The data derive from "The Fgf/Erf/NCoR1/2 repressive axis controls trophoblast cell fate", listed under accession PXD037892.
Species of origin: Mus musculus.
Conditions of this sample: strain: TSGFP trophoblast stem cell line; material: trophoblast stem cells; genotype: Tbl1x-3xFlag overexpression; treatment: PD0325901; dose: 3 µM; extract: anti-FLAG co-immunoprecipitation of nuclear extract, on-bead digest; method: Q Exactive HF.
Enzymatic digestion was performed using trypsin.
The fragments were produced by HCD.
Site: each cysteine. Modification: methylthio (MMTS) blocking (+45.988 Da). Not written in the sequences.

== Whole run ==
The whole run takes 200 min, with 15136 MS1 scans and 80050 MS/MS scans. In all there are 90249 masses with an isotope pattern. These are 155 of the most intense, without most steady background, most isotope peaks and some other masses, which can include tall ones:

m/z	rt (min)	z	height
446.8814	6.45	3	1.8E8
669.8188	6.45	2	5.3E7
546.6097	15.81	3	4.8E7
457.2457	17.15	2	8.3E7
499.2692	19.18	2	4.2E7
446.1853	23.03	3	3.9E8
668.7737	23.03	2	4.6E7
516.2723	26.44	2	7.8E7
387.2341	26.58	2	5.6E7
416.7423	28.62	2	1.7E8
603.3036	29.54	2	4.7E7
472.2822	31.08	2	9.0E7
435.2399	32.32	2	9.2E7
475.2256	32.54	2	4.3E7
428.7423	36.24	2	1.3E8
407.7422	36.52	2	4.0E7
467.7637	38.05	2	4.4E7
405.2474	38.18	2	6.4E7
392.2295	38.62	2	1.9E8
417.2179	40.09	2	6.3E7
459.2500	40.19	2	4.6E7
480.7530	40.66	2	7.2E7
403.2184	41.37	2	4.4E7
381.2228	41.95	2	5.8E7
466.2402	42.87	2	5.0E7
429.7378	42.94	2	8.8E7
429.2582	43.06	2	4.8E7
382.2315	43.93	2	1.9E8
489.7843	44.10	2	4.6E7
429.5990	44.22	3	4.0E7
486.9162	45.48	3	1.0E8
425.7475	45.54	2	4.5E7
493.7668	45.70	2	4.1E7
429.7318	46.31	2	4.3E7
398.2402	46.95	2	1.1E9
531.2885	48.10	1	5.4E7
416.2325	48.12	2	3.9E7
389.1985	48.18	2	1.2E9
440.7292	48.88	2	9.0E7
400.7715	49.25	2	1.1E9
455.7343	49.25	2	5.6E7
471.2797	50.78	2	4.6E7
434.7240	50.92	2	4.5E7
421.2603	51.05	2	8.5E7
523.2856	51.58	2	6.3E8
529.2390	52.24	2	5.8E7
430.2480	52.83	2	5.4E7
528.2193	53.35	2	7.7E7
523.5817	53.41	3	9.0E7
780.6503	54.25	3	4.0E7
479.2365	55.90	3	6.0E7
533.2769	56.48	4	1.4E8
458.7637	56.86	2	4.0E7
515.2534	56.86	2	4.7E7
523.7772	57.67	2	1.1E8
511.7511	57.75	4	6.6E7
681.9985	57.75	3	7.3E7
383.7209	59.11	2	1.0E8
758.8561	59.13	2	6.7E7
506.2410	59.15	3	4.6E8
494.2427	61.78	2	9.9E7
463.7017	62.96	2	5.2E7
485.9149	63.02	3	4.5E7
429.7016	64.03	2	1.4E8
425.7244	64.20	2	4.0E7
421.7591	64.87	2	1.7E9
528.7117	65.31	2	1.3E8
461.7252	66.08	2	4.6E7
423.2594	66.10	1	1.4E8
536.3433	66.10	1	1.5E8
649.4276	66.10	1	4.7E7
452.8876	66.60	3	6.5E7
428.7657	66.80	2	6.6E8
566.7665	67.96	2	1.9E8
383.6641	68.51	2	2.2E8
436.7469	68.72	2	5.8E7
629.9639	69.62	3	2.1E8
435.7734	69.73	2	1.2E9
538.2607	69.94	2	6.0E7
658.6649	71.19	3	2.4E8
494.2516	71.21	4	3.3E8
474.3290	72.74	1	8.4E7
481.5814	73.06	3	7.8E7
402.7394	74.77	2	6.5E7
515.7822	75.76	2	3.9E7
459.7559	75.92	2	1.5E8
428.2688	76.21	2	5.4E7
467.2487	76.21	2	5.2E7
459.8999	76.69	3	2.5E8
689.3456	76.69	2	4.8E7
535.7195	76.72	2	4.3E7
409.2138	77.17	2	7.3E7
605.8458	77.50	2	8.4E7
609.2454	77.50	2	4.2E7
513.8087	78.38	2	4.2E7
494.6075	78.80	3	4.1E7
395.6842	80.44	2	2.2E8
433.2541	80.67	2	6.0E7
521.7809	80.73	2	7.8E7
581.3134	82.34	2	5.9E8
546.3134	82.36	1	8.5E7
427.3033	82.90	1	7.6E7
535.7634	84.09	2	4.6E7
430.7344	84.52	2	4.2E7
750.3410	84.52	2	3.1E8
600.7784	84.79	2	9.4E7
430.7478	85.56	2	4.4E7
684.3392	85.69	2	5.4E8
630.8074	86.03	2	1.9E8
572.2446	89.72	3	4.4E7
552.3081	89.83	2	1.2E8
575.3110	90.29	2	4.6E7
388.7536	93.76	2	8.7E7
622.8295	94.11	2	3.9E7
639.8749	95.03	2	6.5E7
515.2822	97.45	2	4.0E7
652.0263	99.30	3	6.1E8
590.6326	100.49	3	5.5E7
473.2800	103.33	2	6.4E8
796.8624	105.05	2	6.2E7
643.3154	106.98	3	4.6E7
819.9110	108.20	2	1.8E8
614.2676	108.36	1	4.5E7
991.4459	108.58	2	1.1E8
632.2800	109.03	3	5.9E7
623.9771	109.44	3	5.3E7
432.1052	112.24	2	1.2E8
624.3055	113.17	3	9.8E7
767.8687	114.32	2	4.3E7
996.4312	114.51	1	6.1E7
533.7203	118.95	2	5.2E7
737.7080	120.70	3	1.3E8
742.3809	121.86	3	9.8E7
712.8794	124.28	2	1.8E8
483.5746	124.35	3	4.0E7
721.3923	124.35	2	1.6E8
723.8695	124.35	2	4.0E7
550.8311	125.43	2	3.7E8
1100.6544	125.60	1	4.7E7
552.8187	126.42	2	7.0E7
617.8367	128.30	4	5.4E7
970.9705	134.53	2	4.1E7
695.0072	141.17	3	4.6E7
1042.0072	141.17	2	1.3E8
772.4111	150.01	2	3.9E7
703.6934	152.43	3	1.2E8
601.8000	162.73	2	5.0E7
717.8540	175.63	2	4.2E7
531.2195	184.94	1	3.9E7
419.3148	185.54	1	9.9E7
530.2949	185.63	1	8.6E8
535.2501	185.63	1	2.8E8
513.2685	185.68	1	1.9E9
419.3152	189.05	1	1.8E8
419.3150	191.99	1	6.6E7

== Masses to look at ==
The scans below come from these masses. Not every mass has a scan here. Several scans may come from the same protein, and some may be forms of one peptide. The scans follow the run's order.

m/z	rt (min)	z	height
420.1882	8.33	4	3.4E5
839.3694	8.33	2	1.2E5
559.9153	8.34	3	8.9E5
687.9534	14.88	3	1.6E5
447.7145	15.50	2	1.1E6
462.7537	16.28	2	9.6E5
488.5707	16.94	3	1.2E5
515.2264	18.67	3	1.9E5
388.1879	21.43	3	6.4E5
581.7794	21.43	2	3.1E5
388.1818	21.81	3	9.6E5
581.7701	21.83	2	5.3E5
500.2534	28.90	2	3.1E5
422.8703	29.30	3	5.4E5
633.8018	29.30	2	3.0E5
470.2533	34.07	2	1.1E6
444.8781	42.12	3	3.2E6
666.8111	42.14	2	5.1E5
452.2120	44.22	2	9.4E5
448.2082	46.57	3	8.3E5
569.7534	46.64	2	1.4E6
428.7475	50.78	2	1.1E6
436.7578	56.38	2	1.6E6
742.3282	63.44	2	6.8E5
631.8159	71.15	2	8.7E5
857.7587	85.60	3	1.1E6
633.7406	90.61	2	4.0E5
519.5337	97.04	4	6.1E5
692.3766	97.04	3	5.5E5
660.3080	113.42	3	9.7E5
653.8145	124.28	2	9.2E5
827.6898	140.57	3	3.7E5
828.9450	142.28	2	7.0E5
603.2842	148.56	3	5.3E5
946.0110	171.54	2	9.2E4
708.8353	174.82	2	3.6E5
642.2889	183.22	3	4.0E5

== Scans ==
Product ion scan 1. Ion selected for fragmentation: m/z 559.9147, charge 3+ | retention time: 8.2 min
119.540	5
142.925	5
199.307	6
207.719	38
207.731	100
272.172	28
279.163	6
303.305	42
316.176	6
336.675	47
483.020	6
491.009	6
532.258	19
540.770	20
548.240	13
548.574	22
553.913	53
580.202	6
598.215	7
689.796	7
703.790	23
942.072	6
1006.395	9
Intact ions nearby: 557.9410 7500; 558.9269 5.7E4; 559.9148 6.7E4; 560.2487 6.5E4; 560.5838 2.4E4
Hits: {"ESEHDHRDDREPR": 0.90}
Assigned peaks: 272.17 is y2; 279.16 is y4^2; 336.68 is y5^2; 532.26 is y8-NH3^2; 540.77 is y8^2; 553.91 is precursor-H2O^3; 580.20 is b5-H2O; 598.22 is b5; 703.79 is b11^2; 1006.40 is b8

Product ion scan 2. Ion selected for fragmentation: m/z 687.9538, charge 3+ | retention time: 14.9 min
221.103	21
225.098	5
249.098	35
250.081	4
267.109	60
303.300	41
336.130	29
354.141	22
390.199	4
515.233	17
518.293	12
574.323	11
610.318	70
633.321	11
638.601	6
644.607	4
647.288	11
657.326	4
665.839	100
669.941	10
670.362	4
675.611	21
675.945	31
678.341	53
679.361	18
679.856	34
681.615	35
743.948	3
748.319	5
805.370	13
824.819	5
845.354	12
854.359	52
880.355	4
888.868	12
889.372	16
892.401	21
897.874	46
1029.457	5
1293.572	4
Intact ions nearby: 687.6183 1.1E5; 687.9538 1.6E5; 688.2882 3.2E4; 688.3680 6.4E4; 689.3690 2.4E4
Hits: {"EHSPDSDTYHSGDDKNEK selected as M+1": 0.99}
Assigned peaks: 225.10 is internal HS; 249.10 is b2-H2O; 267.11 is b2; 336.13 is b3-H2O; 354.14 is b3; 390.20 is y3; 515.23 is y9^2; 518.29 is y4; 633.32 is y5; 644.61 is y17^3; 647.29 is y11^2; 681.62 is precursor-H2O^3; 748.32 is y13^2; 805.37 is y7; 845.35 is y15-H2O^2; 854.36 is y15^2; 888.87 is y16-H2O^2; 889.37 is y16-H2O^2 iso1; 892.40 is y8; 897.87 is y16^2; 1029.46 is y9; 1293.57 is y11

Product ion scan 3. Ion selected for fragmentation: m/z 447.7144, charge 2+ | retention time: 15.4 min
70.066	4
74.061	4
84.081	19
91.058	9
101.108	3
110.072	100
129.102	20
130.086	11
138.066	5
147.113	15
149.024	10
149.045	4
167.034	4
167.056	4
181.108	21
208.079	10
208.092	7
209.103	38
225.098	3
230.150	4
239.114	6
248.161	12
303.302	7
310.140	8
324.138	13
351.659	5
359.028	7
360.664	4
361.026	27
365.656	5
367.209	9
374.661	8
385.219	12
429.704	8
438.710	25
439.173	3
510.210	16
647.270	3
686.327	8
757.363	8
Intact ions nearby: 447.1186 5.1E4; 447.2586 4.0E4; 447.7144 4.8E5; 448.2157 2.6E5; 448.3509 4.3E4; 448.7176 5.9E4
Hits: {"HAWDHTK": 0.99}
Assigned peaks: 74.06 is imm(T); 84.08 is imm(K-NH3); 101.11 is imm(K); 110.07 is imm(H); 129.10 is y1-H2O; 130.09 is y1-NH3; 147.11 is y1; 181.11 is a2; 209.10 is b2; 230.15 is y2-H2O; 239.11 is internal HT; 248.16 is y2; 324.14 is b5^2; 365.66 is b6-H2O^2; 367.21 is y3-H2O; 374.66 is b6^2; 385.22 is y3; 438.71 is precursor-H2O^2; 439.17 is internal WDH; 510.21 is b4; 647.27 is b5; 686.33 is y5; 757.36 is y6

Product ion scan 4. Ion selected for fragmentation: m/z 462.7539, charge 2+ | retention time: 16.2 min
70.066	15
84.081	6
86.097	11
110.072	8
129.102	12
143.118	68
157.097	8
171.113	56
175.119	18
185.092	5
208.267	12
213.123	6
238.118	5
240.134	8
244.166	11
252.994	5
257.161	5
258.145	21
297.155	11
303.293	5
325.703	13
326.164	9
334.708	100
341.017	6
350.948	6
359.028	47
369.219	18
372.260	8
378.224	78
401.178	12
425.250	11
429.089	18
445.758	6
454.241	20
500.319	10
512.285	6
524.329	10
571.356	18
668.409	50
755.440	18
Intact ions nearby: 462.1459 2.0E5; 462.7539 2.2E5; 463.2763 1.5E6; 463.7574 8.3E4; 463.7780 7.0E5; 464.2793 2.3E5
Hits: {"REDIHVR": 0.90}
Assigned peaks: 86.10 is imm(L/I); 110.07 is imm(H); 175.12 is y1; 257.16 is y2-NH3; 326.16 is b5^2; 401.18 is b3; 454.24 is precursor-NH3^2; 524.33 is y4
Another precursor seems to contribute: GLSPAQKPK (2+), giving 171.11 is b2; 244.17 is y2; 258.15 is b3; 372.26 is y3; 500.32 is y4; 571.36 is y5; 668.41 is y6; 755.44 is y7

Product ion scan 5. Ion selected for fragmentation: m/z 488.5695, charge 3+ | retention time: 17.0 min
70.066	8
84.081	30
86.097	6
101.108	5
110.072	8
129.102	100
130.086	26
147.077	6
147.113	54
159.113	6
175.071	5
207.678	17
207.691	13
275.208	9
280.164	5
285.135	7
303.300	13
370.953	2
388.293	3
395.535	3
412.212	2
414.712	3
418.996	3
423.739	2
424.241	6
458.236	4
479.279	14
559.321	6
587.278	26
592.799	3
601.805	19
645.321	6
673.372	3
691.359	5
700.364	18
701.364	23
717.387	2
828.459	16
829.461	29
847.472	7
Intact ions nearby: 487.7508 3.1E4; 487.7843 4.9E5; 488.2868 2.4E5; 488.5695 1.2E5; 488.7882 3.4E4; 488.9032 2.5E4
Hits: {"SSSPGQHHSPLSSR": 0.60}
Assigned peaks: 70.07 is imm(P); 86.10 is imm(L/I); 110.07 is imm(H); 147.08 is a2; 175.07 is b2; 280.16 is y5^2; 559.32 is y5; 592.80 is y11-H2O^2; 601.81 is y11^2; 645.32 is y12^2
Another precursor seems to contribute: SVRDEIKK (2+), giving 147.11 is y1; 275.21 is y2; 388.29 is y3; 458.24 is b4; 587.28 is b5; 700.36 is b6; 828.46 is b7

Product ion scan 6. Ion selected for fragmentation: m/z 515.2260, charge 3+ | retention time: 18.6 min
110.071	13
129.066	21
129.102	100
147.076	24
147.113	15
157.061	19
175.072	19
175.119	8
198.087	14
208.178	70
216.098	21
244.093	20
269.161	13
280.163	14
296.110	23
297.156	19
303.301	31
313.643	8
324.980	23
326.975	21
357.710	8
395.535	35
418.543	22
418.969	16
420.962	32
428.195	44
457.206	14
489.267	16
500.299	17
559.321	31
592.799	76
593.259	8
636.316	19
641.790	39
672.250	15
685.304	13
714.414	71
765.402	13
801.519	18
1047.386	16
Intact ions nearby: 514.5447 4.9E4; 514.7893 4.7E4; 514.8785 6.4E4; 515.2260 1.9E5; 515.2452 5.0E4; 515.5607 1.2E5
Hits: {"SSSPGQHHS[Phospho]PLSSR": 0.85}
Assigned peaks: 110.07 is imm(H); 147.08 is a2; 157.06 is b2-H2O; 175.07 is b2; 175.12 is y1; 244.09 is b3-H2O; 280.16 is y5^2; 428.20 is y11^3; 457.21 is y12^3; 559.32 is y5; 592.80 is y11-H3PO4^2; 593.26 is y10^2; 636.32 is y12-H3PO4^2; 641.79 is y11^2; 685.30 is y12^2; 765.40 is y7-H3PO4

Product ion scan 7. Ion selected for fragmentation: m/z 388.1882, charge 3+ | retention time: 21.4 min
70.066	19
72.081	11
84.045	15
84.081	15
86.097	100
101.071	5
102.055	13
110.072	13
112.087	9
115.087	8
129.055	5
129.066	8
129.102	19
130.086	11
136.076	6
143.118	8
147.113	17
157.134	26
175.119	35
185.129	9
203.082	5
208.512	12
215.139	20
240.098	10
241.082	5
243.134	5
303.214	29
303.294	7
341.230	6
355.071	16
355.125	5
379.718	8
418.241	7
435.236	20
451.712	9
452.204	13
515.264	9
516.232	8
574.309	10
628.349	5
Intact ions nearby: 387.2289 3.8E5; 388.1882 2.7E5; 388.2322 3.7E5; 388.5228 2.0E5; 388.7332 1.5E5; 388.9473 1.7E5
Hits: {"LEQENMDKR": 0.99}
Assigned peaks: 84.05 is imm(E-H2O); 84.08 is imm(K-NH3); 86.10 is imm(L/I); 101.07 is imm(Q); 102.06 is imm(E); 112.09 is imm(R-NH3); 175.12 is y1; 215.14 is a2; 243.13 is b2; 303.21 is y2; 418.24 is y3; 451.71 is y7-H2O^2; 452.20 is y7-NH3^2; 516.23 is y8-H2O^2

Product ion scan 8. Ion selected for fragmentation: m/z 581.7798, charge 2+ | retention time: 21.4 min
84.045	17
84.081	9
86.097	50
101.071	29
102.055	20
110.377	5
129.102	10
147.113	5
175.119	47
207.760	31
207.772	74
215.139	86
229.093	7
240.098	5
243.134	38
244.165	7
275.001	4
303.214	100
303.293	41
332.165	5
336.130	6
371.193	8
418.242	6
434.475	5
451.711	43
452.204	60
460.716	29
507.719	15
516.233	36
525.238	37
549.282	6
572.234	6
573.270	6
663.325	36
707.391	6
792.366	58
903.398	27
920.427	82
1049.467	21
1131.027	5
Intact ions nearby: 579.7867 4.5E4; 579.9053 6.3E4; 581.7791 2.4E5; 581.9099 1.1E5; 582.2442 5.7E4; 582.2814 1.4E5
The same neutral mass as scan 7, in a different charge state and at about the same time. The peaks in common include scan 7's b2, y1, y2 and y3.
Hits: {"LEQENMDKR": 0.99}
Assigned peaks: 84.05 is imm(E-H2O); 84.08 is imm(K-NH3); 86.10 is imm(L/I); 101.07 is imm(Q); 102.06 is imm(E); 175.12 is y1; 215.14 is a2; 243.13 is b2; 303.21 is y2; 332.17 is y5^2; 371.19 is b3; 418.24 is y3; 451.71 is y7-H2O^2; 452.20 is y7-NH3^2; 460.72 is y7^2; 516.23 is y8-H2O^2; 525.24 is y8^2; 549.28 is y4; 573.27 is precursor-NH3^2; 663.33 is y5; 792.37 is y6; 903.40 is y7-NH3; 920.43 is y7; 1049.47 is y8

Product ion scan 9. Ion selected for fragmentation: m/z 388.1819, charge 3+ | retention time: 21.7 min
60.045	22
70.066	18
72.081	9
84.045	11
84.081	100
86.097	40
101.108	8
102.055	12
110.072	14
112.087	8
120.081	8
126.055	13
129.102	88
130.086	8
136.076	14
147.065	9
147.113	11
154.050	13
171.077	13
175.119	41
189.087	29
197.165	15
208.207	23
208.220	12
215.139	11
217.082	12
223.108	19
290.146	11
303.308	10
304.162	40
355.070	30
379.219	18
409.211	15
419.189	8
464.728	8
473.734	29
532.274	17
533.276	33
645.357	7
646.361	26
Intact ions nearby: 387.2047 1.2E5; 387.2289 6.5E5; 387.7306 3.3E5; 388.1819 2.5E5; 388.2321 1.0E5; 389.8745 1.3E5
Hits: {"SEELERDER": 0.99}
Assigned peaks: 60.05 is a1; 84.05 is imm(E-H2O); 86.10 is imm(L/I); 102.06 is imm(E); 112.09 is imm(R-NH3); 175.12 is y1; 189.09 is a2; 217.08 is b2; 304.16 is y2; 409.21 is y6^2; 419.19 is y3; 464.73 is y7-H2O^2; 473.73 is y7^2

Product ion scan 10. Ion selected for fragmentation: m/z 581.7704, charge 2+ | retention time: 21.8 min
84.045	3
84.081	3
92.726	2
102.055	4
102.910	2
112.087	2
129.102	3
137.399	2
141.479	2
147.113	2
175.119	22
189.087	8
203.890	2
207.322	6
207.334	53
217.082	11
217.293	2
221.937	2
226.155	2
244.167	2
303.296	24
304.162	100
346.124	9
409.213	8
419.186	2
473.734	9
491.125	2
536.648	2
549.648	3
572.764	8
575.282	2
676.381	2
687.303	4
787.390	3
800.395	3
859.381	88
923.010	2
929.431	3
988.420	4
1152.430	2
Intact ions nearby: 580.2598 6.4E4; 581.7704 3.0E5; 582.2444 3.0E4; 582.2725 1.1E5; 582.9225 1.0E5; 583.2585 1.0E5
Same neutral mass as scan 9, at another charge and at about the same time. Shared peaks include scan 9's b2, y1, y2, y3, y6^2 and y7^2.
Hits: {"SEELERDER": 0.98}
Assigned peaks: 84.05 is imm(E-H2O); 102.06 is imm(E); 112.09 is imm(R-NH3); 175.12 is y1; 189.09 is a2; 217.08 is b2; 304.16 is y2; 346.12 is b3; 409.21 is y6^2; 419.19 is y3; 473.73 is y7^2; 572.76 is precursor-H2O^2; 687.30 is y5-NH3; 800.40 is y6-NH3; 859.38 is b7; 929.43 is y7-NH3; 988.42 is b8

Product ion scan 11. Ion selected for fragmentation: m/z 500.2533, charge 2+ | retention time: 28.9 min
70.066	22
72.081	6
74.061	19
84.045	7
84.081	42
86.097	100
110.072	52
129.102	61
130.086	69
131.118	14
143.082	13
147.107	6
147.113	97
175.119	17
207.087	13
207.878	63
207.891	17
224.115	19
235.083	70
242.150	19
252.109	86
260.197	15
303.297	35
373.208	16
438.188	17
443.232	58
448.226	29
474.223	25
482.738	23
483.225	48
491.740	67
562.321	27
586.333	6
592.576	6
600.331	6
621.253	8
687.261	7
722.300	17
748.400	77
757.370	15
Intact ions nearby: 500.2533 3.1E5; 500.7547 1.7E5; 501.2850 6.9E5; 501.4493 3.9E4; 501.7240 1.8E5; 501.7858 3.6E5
Hits: {"NHWNSTIK": 0.99}
Assigned peaks: 74.06 is imm(T); 84.08 is imm(K-NH3); 86.10 is imm(L/I); 110.07 is imm(H); 129.10 is y1-H2O; 130.09 is y1-NH3; 147.11 is y1; 224.12 is a2; 235.08 is b2-NH3; 252.11 is b2; 260.20 is y2; 438.19 is b3; 443.23 is y7^2; 491.74 is precursor-NH3^2; 562.32 is y5; 621.25 is b5-H2O; 722.30 is b6-H2O; 748.40 is y6

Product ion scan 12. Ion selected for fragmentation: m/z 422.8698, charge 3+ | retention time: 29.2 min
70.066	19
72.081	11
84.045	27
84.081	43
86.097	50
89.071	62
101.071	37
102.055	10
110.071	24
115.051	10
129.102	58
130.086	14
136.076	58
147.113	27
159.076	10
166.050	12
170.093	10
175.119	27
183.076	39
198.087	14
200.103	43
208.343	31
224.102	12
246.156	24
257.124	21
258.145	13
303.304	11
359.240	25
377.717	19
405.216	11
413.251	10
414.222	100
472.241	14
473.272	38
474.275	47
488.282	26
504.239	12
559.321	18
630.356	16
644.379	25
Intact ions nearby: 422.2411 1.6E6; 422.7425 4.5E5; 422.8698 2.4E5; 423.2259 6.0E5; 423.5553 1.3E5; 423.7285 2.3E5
Hits: {"KEDVYQEEAR": 0.90}
Assigned peaks: 72.08 is imm(V); 84.05 is imm(E-H2O); 84.08 is imm(K-NH3); 101.07 is imm(Q); 102.06 is imm(E); 136.08 is imm(Y); 175.12 is y1; 246.16 is y2; 258.15 is b2; 472.24 is b4; 504.24 is y4

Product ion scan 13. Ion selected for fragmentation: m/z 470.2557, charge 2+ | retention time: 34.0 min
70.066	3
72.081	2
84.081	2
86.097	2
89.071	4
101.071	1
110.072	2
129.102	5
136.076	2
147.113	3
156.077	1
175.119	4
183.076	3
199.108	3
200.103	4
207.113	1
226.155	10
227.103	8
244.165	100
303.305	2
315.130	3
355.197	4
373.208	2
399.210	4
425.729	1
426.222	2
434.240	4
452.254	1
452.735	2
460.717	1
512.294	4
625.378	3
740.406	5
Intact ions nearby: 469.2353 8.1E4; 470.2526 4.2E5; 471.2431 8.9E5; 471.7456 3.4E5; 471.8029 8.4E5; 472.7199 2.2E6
Hits: {"AQDLLSHR": 0.99}
Assigned peaks: 86.10 is imm(L/I); 101.07 is imm(Q); 110.07 is imm(H); 175.12 is y1; 183.08 is b2-NH3; 200.10 is b2; 315.13 is b3; 399.21 is y3; 425.73 is y7-H2O^2; 426.22 is y7-NH3^2; 512.29 is y4; 625.38 is y5; 740.41 is y6

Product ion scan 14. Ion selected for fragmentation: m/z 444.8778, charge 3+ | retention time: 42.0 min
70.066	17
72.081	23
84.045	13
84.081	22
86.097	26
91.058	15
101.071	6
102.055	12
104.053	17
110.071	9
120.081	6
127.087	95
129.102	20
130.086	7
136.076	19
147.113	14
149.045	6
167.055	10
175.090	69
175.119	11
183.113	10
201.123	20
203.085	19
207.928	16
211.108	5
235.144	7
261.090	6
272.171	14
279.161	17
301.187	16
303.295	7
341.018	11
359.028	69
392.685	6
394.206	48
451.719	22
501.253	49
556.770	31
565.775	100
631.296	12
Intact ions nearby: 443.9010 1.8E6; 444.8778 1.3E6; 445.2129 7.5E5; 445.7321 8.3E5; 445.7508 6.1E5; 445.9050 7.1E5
Hits: {"AMEVDTEERPR": 0.99}
Assigned peaks: 70.07 is imm(P); 72.08 is imm(V); 84.05 is imm(E-H2O); 102.06 is imm(E); 104.05 is imm(M); 175.09 is a2; 175.12 is y1; 203.09 is b2; 261.09 is internal ME; 272.17 is y2; 279.16 is y4^2; 394.21 is y6^2; 451.72 is y7^2; 501.25 is y8^2; 556.77 is y9-H2O^2; 565.78 is y9^2; 631.30 is y10^2

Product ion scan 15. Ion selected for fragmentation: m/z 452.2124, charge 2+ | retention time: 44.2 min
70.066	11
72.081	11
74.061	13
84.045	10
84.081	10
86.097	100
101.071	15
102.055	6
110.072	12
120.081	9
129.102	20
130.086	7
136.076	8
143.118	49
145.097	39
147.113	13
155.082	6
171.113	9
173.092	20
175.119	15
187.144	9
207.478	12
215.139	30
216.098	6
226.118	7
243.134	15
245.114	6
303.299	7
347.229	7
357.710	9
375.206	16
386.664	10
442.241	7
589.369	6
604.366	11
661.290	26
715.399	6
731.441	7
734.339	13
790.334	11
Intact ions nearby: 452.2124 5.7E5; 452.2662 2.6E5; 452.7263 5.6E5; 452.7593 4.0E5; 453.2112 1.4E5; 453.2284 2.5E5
Hits: {"IECSHIR": 0.85}
Assigned peaks: 84.05 is imm(E-H2O); 86.10 is imm(L/I); 102.06 is imm(E); 110.07 is imm(H); 175.12 is y1; 215.14 is a2; 243.13 is b2; 386.66 is y6-H2O^2; 661.29 is y5; 790.33 is y6

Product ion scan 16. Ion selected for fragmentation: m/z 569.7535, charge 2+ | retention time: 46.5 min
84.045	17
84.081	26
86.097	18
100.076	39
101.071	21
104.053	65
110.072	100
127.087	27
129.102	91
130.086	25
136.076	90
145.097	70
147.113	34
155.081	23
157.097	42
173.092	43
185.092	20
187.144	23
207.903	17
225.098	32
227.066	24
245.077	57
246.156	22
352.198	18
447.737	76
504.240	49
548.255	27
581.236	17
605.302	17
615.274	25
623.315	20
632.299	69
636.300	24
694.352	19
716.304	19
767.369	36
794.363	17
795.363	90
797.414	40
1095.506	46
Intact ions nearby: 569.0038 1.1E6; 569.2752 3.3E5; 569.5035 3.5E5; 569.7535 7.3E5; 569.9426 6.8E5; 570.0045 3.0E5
Hits: {"EDVYQEEAR": 0.99}
Assigned peaks: 84.05 is imm(E-H2O); 101.07 is imm(Q); 136.08 is imm(Y); 227.07 is b2-H2O; 245.08 is b2; 246.16 is y2; 504.24 is y4; 615.27 is y5-NH3; 632.30 is y5; 795.36 is y6

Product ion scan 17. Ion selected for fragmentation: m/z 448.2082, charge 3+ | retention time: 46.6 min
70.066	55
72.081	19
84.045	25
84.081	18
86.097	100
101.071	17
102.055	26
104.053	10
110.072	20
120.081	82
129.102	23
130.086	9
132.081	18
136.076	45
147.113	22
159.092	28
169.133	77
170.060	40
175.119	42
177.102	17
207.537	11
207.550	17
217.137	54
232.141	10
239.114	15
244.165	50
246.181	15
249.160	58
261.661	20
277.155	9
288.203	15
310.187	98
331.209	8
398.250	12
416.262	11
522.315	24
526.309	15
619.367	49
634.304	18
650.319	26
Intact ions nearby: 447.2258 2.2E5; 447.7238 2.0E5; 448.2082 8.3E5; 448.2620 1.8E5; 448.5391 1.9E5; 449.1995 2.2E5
Hits: {"WTHEEDEQLR": 0.45}
Assigned peaks: 84.05 is imm(E-H2O); 86.10 is imm(L/I); 101.07 is imm(Q); 102.06 is imm(E); 110.07 is imm(H); 159.09 is imm(W); 175.12 is y1; 288.20 is y2; 398.25 is y3-H2O; 416.26 is y3

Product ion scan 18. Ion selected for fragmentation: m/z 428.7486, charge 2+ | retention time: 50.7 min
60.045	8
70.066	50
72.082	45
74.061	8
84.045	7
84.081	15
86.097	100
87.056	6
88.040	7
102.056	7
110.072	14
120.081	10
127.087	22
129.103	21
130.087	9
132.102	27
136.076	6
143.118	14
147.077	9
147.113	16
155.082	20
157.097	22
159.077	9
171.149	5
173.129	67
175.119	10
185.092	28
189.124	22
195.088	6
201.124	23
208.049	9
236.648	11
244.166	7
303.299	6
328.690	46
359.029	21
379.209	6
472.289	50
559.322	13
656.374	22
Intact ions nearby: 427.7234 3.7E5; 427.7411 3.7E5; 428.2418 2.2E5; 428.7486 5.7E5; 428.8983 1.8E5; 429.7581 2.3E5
Hits: {"LSPSPSLR": 0.65}
Assigned peaks: 60.05 is imm(S); 70.07 is imm(P); 86.10 is imm(L/I); 157.10 is internal SP-CO; 173.13 is a2; 175.12 is y1; 185.09 is internal SP; 201.12 is b2; 236.65 is y4^2; 328.69 is y6^2; 472.29 is y4; 559.32 is y5; 656.37 is y6

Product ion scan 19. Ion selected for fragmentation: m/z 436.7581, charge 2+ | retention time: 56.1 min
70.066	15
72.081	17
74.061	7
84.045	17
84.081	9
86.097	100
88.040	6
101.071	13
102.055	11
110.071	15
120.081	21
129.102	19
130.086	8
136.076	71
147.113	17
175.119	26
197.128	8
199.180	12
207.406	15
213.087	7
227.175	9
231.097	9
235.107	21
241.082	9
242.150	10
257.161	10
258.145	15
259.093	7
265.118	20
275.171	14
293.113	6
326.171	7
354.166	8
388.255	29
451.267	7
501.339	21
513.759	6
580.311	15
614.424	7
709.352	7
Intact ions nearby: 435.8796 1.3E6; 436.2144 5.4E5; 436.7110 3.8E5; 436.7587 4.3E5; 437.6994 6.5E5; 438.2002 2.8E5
Hits: {"EEIIIQK": 0.99}
Assigned peaks: 84.05 is imm(E-H2O); 84.08 is imm(K-NH3); 86.10 is imm(L/I); 101.07 is imm(Q); 102.06 is a1; 129.10 is y1-H2O; 130.09 is y1-NH3; 147.11 is y1; 231.10 is a2; 241.08 is b2-H2O; 257.16 is y2-H2O; 258.15 is y2-NH3; 259.09 is b2; 275.17 is y2; 354.17 is b3-H2O; 388.26 is y3; 501.34 is y4; 614.42 is y5

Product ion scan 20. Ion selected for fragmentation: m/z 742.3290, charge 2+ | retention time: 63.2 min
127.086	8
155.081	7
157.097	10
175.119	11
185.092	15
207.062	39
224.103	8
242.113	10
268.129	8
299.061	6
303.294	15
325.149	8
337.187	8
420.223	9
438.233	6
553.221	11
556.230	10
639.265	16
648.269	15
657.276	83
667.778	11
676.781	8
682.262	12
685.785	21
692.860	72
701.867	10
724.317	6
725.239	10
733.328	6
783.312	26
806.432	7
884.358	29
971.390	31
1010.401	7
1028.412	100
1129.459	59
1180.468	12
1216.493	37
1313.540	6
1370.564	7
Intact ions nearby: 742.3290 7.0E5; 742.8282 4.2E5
Hits: {"LGPSTGSTTETQCR": 0.99}
Assigned peaks: 127.09 is internal GP-CO; 155.08 is internal GP; 157.10 is internal PS-CO; 175.12 is y1; 185.09 is internal PS; 224.10 is internal GPS-H2O; 242.11 is internal GPS; 337.19 is b4-H2O; 438.23 is b5-H2O; 553.22 is y4; 556.23 is y10-H2O^2; 648.27 is y12-H2O^2; 657.28 is y12^2; 676.78 is y13-H2O^2; 682.26 is y5; 685.79 is y13^2; 733.33 is precursor-H2O^2; 783.31 is y6; 884.36 is y7; 971.39 is y8; 1010.40 is y9-H2O; 1028.41 is y9; 1129.46 is y10; 1216.49 is y11; 1313.54 is y12; 1370.56 is y13

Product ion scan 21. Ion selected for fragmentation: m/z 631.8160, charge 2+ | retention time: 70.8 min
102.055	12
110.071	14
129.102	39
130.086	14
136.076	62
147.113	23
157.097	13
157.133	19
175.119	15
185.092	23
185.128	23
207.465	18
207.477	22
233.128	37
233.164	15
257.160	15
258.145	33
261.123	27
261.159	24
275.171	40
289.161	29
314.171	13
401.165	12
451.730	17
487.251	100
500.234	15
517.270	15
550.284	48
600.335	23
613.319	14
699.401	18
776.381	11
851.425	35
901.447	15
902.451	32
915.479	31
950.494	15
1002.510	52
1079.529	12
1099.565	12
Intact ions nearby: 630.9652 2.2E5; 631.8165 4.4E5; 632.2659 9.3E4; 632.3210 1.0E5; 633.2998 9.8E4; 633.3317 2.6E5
Hits: {"YPSSEVLPDQK": 0.99}
Assigned peaks: 102.06 is imm(E); 129.10 is y1-H2O; 130.09 is y1-NH3; 136.08 is imm(Y); 147.11 is y1; 157.10 is internal PS-CO; 185.09 is internal PS; 233.13 is a2; 257.16 is y2-H2O; 258.15 is y2-NH3; 261.12 is b2; 275.17 is y2; 401.17 is internal PSSE; 487.25 is y4; 500.23 is internal PSSEV; 550.28 is y10^2; 600.34 is y5; 613.32 is internal PSSEVL; 699.40 is y6; 776.38 is b7; 915.48 is y8; 1002.51 is y9; 1099.57 is y10
Another precursor seems to contribute: LAEVGQYEQVK (2+), giving 185.13 is b2; 314.17 is b3; 851.43 is y7; 950.49 is y8; 1079.53 is y9

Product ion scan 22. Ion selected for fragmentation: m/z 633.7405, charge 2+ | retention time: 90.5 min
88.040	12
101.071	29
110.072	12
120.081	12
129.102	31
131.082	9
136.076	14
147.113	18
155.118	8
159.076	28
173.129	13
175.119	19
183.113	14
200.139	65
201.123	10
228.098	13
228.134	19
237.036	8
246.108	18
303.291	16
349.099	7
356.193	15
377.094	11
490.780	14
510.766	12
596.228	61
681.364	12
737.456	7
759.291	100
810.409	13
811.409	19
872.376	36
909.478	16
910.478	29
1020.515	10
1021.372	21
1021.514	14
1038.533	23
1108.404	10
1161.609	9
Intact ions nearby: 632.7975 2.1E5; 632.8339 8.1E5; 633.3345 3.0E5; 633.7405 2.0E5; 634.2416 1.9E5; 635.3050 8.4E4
Hits: {"TGSCLYGNTCR": 0.99}
Assigned peaks: 131.08 is a2; 136.08 is imm(Y); 159.08 is b2; 175.12 is y1; 228.10 is b3-H2O; 237.04 is internal SC; 246.11 is b3; 377.09 is b4-H2O; 596.23 is y5; 759.29 is y6; 872.38 is y7; 1021.37 is y8; 1108.40 is y9

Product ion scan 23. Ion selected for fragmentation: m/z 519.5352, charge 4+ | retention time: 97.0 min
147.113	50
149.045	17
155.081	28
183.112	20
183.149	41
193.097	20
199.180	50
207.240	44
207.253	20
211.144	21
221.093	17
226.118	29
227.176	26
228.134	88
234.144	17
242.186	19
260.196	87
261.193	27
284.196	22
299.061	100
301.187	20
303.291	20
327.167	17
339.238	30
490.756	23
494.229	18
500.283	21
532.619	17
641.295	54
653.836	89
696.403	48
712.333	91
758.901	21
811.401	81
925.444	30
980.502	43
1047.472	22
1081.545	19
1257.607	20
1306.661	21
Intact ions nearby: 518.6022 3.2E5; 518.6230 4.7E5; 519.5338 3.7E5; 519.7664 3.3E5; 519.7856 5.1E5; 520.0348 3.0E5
Hits: {"YGPLKPLPQTPHLEEDLK": 0.90}
Assigned peaks: 147.11 is y1; 193.10 is a2; 221.09 is b2; 242.19 is y2-H2O; 260.20 is y2; 327.17 is internal PQT; 339.24 is internal PLK; 490.76 is y8^2; 653.84 is y11^2; 758.90 is y13^2; 980.50 is y8; 1081.55 is y9; 1306.66 is y11

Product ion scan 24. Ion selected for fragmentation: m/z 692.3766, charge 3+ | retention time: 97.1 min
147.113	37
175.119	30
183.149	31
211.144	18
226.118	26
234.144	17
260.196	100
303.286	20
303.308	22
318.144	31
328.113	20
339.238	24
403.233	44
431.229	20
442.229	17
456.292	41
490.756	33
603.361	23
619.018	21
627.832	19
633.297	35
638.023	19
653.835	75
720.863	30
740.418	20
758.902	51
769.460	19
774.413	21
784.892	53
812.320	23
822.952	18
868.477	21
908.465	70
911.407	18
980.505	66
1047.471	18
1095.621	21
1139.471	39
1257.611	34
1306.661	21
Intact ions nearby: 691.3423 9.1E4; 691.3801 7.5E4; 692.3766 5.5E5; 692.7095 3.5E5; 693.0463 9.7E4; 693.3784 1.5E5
Same neutral mass as scan 23, at another charge and at about the same time. Shared peaks include scan 23's y1, y2, y8, y8^2, y11, y11^2 and y13^2.
Hits: {"YGPLKPLPQTPHLEEDLK": 0.99}
Assigned peaks: 147.11 is y1; 183.15 is internal PL-CO; 211.14 is internal PL; 226.12 is internal PQ; 260.20 is y2; 318.14 is b3; 339.24 is internal PLK; 403.23 is a4; 431.23 is b4; 442.23 is y7^2; 490.76 is y8^2; 619.02 is y16^3; 638.02 is y17^3; 653.84 is y11^2; 758.90 is y13^2; 769.46 is b7; 822.95 is y14^2; 908.47 is b16^2; 980.51 is y8; 1095.62 is b10; 1306.66 is y11

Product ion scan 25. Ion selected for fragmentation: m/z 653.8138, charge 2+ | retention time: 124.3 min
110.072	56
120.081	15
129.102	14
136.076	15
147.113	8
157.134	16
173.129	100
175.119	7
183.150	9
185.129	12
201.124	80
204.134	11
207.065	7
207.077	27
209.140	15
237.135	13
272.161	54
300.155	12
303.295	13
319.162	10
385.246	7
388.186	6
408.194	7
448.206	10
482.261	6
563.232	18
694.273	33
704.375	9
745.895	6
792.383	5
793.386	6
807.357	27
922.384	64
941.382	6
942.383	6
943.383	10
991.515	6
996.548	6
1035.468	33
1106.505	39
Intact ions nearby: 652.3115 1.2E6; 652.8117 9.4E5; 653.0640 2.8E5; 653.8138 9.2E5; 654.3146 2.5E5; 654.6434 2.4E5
Hits: {"SLALDIMDEDGK": 0.99}
Assigned peaks: 129.10 is y1-H2O; 147.11 is y1; 157.13 is internal LA-CO; 173.13 is a2; 185.13 is internal LA; 201.12 is b2; 204.13 is y2; 272.16 is b3; 300.16 is internal ALD; 319.16 is y3; 385.25 is b4; 448.21 is y4; 482.26 is b5-H2O; 563.23 is y5; 694.27 is y6; 807.36 is y7; 922.38 is y8; 1035.47 is y9; 1106.51 is y10

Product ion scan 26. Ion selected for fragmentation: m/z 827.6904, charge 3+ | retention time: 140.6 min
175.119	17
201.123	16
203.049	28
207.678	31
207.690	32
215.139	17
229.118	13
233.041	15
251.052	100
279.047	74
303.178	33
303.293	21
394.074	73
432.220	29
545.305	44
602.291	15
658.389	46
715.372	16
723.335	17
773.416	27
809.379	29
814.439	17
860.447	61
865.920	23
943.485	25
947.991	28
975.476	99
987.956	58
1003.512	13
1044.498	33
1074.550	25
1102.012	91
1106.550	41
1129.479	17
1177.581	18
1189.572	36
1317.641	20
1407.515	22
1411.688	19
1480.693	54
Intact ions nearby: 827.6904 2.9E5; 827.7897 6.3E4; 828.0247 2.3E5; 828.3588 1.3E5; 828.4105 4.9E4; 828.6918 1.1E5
Hits: {"CEDLDELHYQDVDSDLLEQR": 0.99}
Assigned peaks: 175.12 is y1; 201.12 is internal DL-CO; 229.12 is internal DL; 251.05 is a2; 279.05 is b2; 303.18 is y2; 394.07 is b3; 432.22 is y3; 545.31 is y4; 658.39 is y5; 773.42 is y6; 809.38 is y13^2; 860.45 is y7; 865.92 is y14^2; 975.48 is y8; 987.96 is y16^2; 1044.50 is y17^2; 1074.55 is y9; 1102.01 is y18^2; 1189.57 is y10; 1407.52 is b11; 1480.69 is y12

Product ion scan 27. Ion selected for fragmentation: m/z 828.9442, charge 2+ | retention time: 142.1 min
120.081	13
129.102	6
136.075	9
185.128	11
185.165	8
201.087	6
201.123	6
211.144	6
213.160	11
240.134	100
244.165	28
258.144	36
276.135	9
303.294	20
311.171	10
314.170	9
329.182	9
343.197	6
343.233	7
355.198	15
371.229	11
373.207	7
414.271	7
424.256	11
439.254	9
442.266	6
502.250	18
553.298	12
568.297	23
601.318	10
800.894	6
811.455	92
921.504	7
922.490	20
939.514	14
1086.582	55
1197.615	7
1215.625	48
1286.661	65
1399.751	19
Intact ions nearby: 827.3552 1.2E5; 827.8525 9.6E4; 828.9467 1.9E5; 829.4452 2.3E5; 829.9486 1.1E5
Hits: not identified

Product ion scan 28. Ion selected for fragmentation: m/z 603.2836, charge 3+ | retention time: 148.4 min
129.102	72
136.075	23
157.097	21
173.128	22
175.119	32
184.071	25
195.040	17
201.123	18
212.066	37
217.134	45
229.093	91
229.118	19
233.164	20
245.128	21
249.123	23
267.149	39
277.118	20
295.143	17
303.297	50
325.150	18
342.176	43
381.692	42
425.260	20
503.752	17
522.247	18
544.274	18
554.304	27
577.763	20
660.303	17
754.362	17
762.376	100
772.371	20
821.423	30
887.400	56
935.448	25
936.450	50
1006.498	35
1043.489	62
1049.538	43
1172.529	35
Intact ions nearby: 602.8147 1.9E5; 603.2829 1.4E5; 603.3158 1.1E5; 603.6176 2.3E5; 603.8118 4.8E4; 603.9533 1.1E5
Hits: no peptide assigned

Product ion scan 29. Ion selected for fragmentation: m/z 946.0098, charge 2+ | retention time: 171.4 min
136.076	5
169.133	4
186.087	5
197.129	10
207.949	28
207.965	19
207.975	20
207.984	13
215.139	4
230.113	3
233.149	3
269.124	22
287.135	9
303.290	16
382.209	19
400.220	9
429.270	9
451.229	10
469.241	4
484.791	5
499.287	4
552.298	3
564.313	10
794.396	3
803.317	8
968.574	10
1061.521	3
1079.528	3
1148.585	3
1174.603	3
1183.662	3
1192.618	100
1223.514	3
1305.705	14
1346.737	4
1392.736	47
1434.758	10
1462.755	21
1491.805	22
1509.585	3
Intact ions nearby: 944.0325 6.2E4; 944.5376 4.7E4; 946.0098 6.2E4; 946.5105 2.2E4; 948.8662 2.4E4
Hits: not identified

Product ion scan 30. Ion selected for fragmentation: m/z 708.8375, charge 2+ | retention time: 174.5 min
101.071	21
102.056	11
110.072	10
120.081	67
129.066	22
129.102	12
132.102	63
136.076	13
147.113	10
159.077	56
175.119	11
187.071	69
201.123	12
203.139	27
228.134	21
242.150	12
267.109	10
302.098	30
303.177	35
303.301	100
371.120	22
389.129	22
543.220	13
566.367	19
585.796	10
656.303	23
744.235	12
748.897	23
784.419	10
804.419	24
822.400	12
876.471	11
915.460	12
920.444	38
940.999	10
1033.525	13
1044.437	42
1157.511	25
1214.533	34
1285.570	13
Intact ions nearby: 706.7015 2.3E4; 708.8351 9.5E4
Hits: {"DADSLFEHELGAL": 0.99}
Assigned peaks: 101.07 is internal GA-CO; 102.06 is imm(E); 110.07 is imm(H); 120.08 is imm(F); 129.07 is internal GA; 132.10 is y1; 159.08 is a2; 187.07 is b2; 201.12 is internal SL; 203.14 is y2; 242.15 is y3-H2O; 267.11 is internal EH; 302.10 is b3; 371.12 is b4-H2O; 389.13 is b4; 543.22 is internal FEHE; 915.46 is y8; 1157.51 is b10; 1214.53 is b11; 1285.57 is b12

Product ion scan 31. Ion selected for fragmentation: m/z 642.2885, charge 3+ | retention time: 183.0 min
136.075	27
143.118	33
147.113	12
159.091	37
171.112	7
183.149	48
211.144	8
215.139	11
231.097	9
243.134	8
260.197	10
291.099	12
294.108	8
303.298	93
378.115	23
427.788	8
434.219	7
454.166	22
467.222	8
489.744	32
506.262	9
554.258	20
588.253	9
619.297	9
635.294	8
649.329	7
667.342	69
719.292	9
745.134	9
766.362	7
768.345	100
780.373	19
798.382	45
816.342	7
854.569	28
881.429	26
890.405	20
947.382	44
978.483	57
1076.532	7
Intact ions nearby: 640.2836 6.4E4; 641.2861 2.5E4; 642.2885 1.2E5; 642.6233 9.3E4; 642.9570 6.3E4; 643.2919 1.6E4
Hits: {"SLHSELMCPICLDMLK": 0.99}
Assigned peaks: 147.11 is y1; 183.15 is internal PI-CO; 211.14 is internal PI; 215.14 is internal EL-CO; 243.13 is internal EL; 260.20 is y2; 378.12 is internal CLD; 467.22 is internal LHSE; 489.74 is y8^2; 506.26 is y4; 554.26 is b5; 588.25 is internal PICLD; 649.33 is b6-H2O; 667.34 is b6; 719.29 is internal PICLDM; 768.35 is y6; 780.37 is b7-H2O; 798.38 is b7; 881.43 is y7; 947.38 is b8; 978.48 is y8

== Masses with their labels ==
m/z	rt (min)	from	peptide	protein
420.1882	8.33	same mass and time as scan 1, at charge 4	ESEHDHRDDREPR	Zc3h13
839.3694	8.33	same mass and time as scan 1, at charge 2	ESEHDHRDDREPR	Zc3h13
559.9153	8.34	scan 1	ESEHDHRDDREPR	Zc3h13
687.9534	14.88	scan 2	EHSPDSDTYHSGDDKNEK selected as M+1	Zc3h13
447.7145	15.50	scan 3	HAWDHTK	Nop16
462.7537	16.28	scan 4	REDIHVR	Zc3h13
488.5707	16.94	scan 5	SSSPGQHHSPLSSR (uncertain)	Zc3h13, if the peptide is right
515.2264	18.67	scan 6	SSSPGQHHS[Phospho]PLSSR	Zc3h13
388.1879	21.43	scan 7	LEQENMDKR	Zc3h13
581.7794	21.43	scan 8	LEQENMDKR	Zc3h13
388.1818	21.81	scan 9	SEELERDER	Zc3h13
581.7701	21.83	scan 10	SEELERDER	Zc3h13
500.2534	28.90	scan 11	NHWNSTIK	Mybl2
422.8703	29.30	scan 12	KEDVYQEEAR	Zc3h13
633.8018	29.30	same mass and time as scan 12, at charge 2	KEDVYQEEAR	Zc3h13
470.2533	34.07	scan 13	AQDLLSHR	Zc3h13
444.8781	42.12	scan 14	AMEVDTEERPR	Nop16
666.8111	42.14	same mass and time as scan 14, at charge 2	AMEVDTEERPR	Nop16
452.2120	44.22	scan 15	IECSHIR	Nop16
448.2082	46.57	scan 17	WTHEEDEQLR (only a guess)	Mybl2, if the peptide is right
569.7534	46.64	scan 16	EDVYQEEAR	Zc3h13
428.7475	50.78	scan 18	LSPSPSLR (uncertain)	Zc3h13, if the peptide is right
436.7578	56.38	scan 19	EEIIIQK	Zc3h13
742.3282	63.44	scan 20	LGPSTGSTTETQCR	Zc3h13
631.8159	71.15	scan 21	YPSSEVLPDQK	Mybl2
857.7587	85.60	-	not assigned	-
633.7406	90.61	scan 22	TGSCLYGNTCR	Zc3h13
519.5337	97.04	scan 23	YGPLKPLPQTPHLEEDLK	Mybl2
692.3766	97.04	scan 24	YGPLKPLPQTPHLEEDLK	Mybl2
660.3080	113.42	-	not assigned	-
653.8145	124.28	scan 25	SLALDIMDEDGK	Mybl2
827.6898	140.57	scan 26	CEDLDELHYQDVDSDLLEQR	Mybl2
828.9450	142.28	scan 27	not assigned	-
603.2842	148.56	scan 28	not assigned	-
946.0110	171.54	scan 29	not assigned	-
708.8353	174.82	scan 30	DADSLFEHELGAL	Zc3h13
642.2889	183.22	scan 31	SLHSELMCPICLDMLK	Rnf2 (or a close relative)

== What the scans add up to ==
- Scans 1, 2, 4, 6, 7, 8, 9, 10, 12, 13, 16, 19, 20, 22 and 30: 13 peptides of Zinc finger CCCH domain-containing protein 13 (Zc3h13, E9Q784). These scans cover residues 30-43, 48-58, 180-195, 316-329, 434-446, 579-588, 712-720, 878-884, 919-936, 1010-1017 and 1619-1631 of its 1729 residues. Scans 5 and 18 may belong here too.
- Scans 3, 14 and 15: 3 peptides of Nucleolar protein 16 (Nop16, Q9CPT5). These scans cover residues 34-47 and 75-85 of its 178 residues.
- Scans 11, 21, 23, 24, 25 and 26: 5 peptides of Myb-related protein B (Mybl2, P48972). These scans cover residues 7-26, 174-181, 503-513, 533-550 and 589-600 of its 704 residues. Scan 17 may belong here too.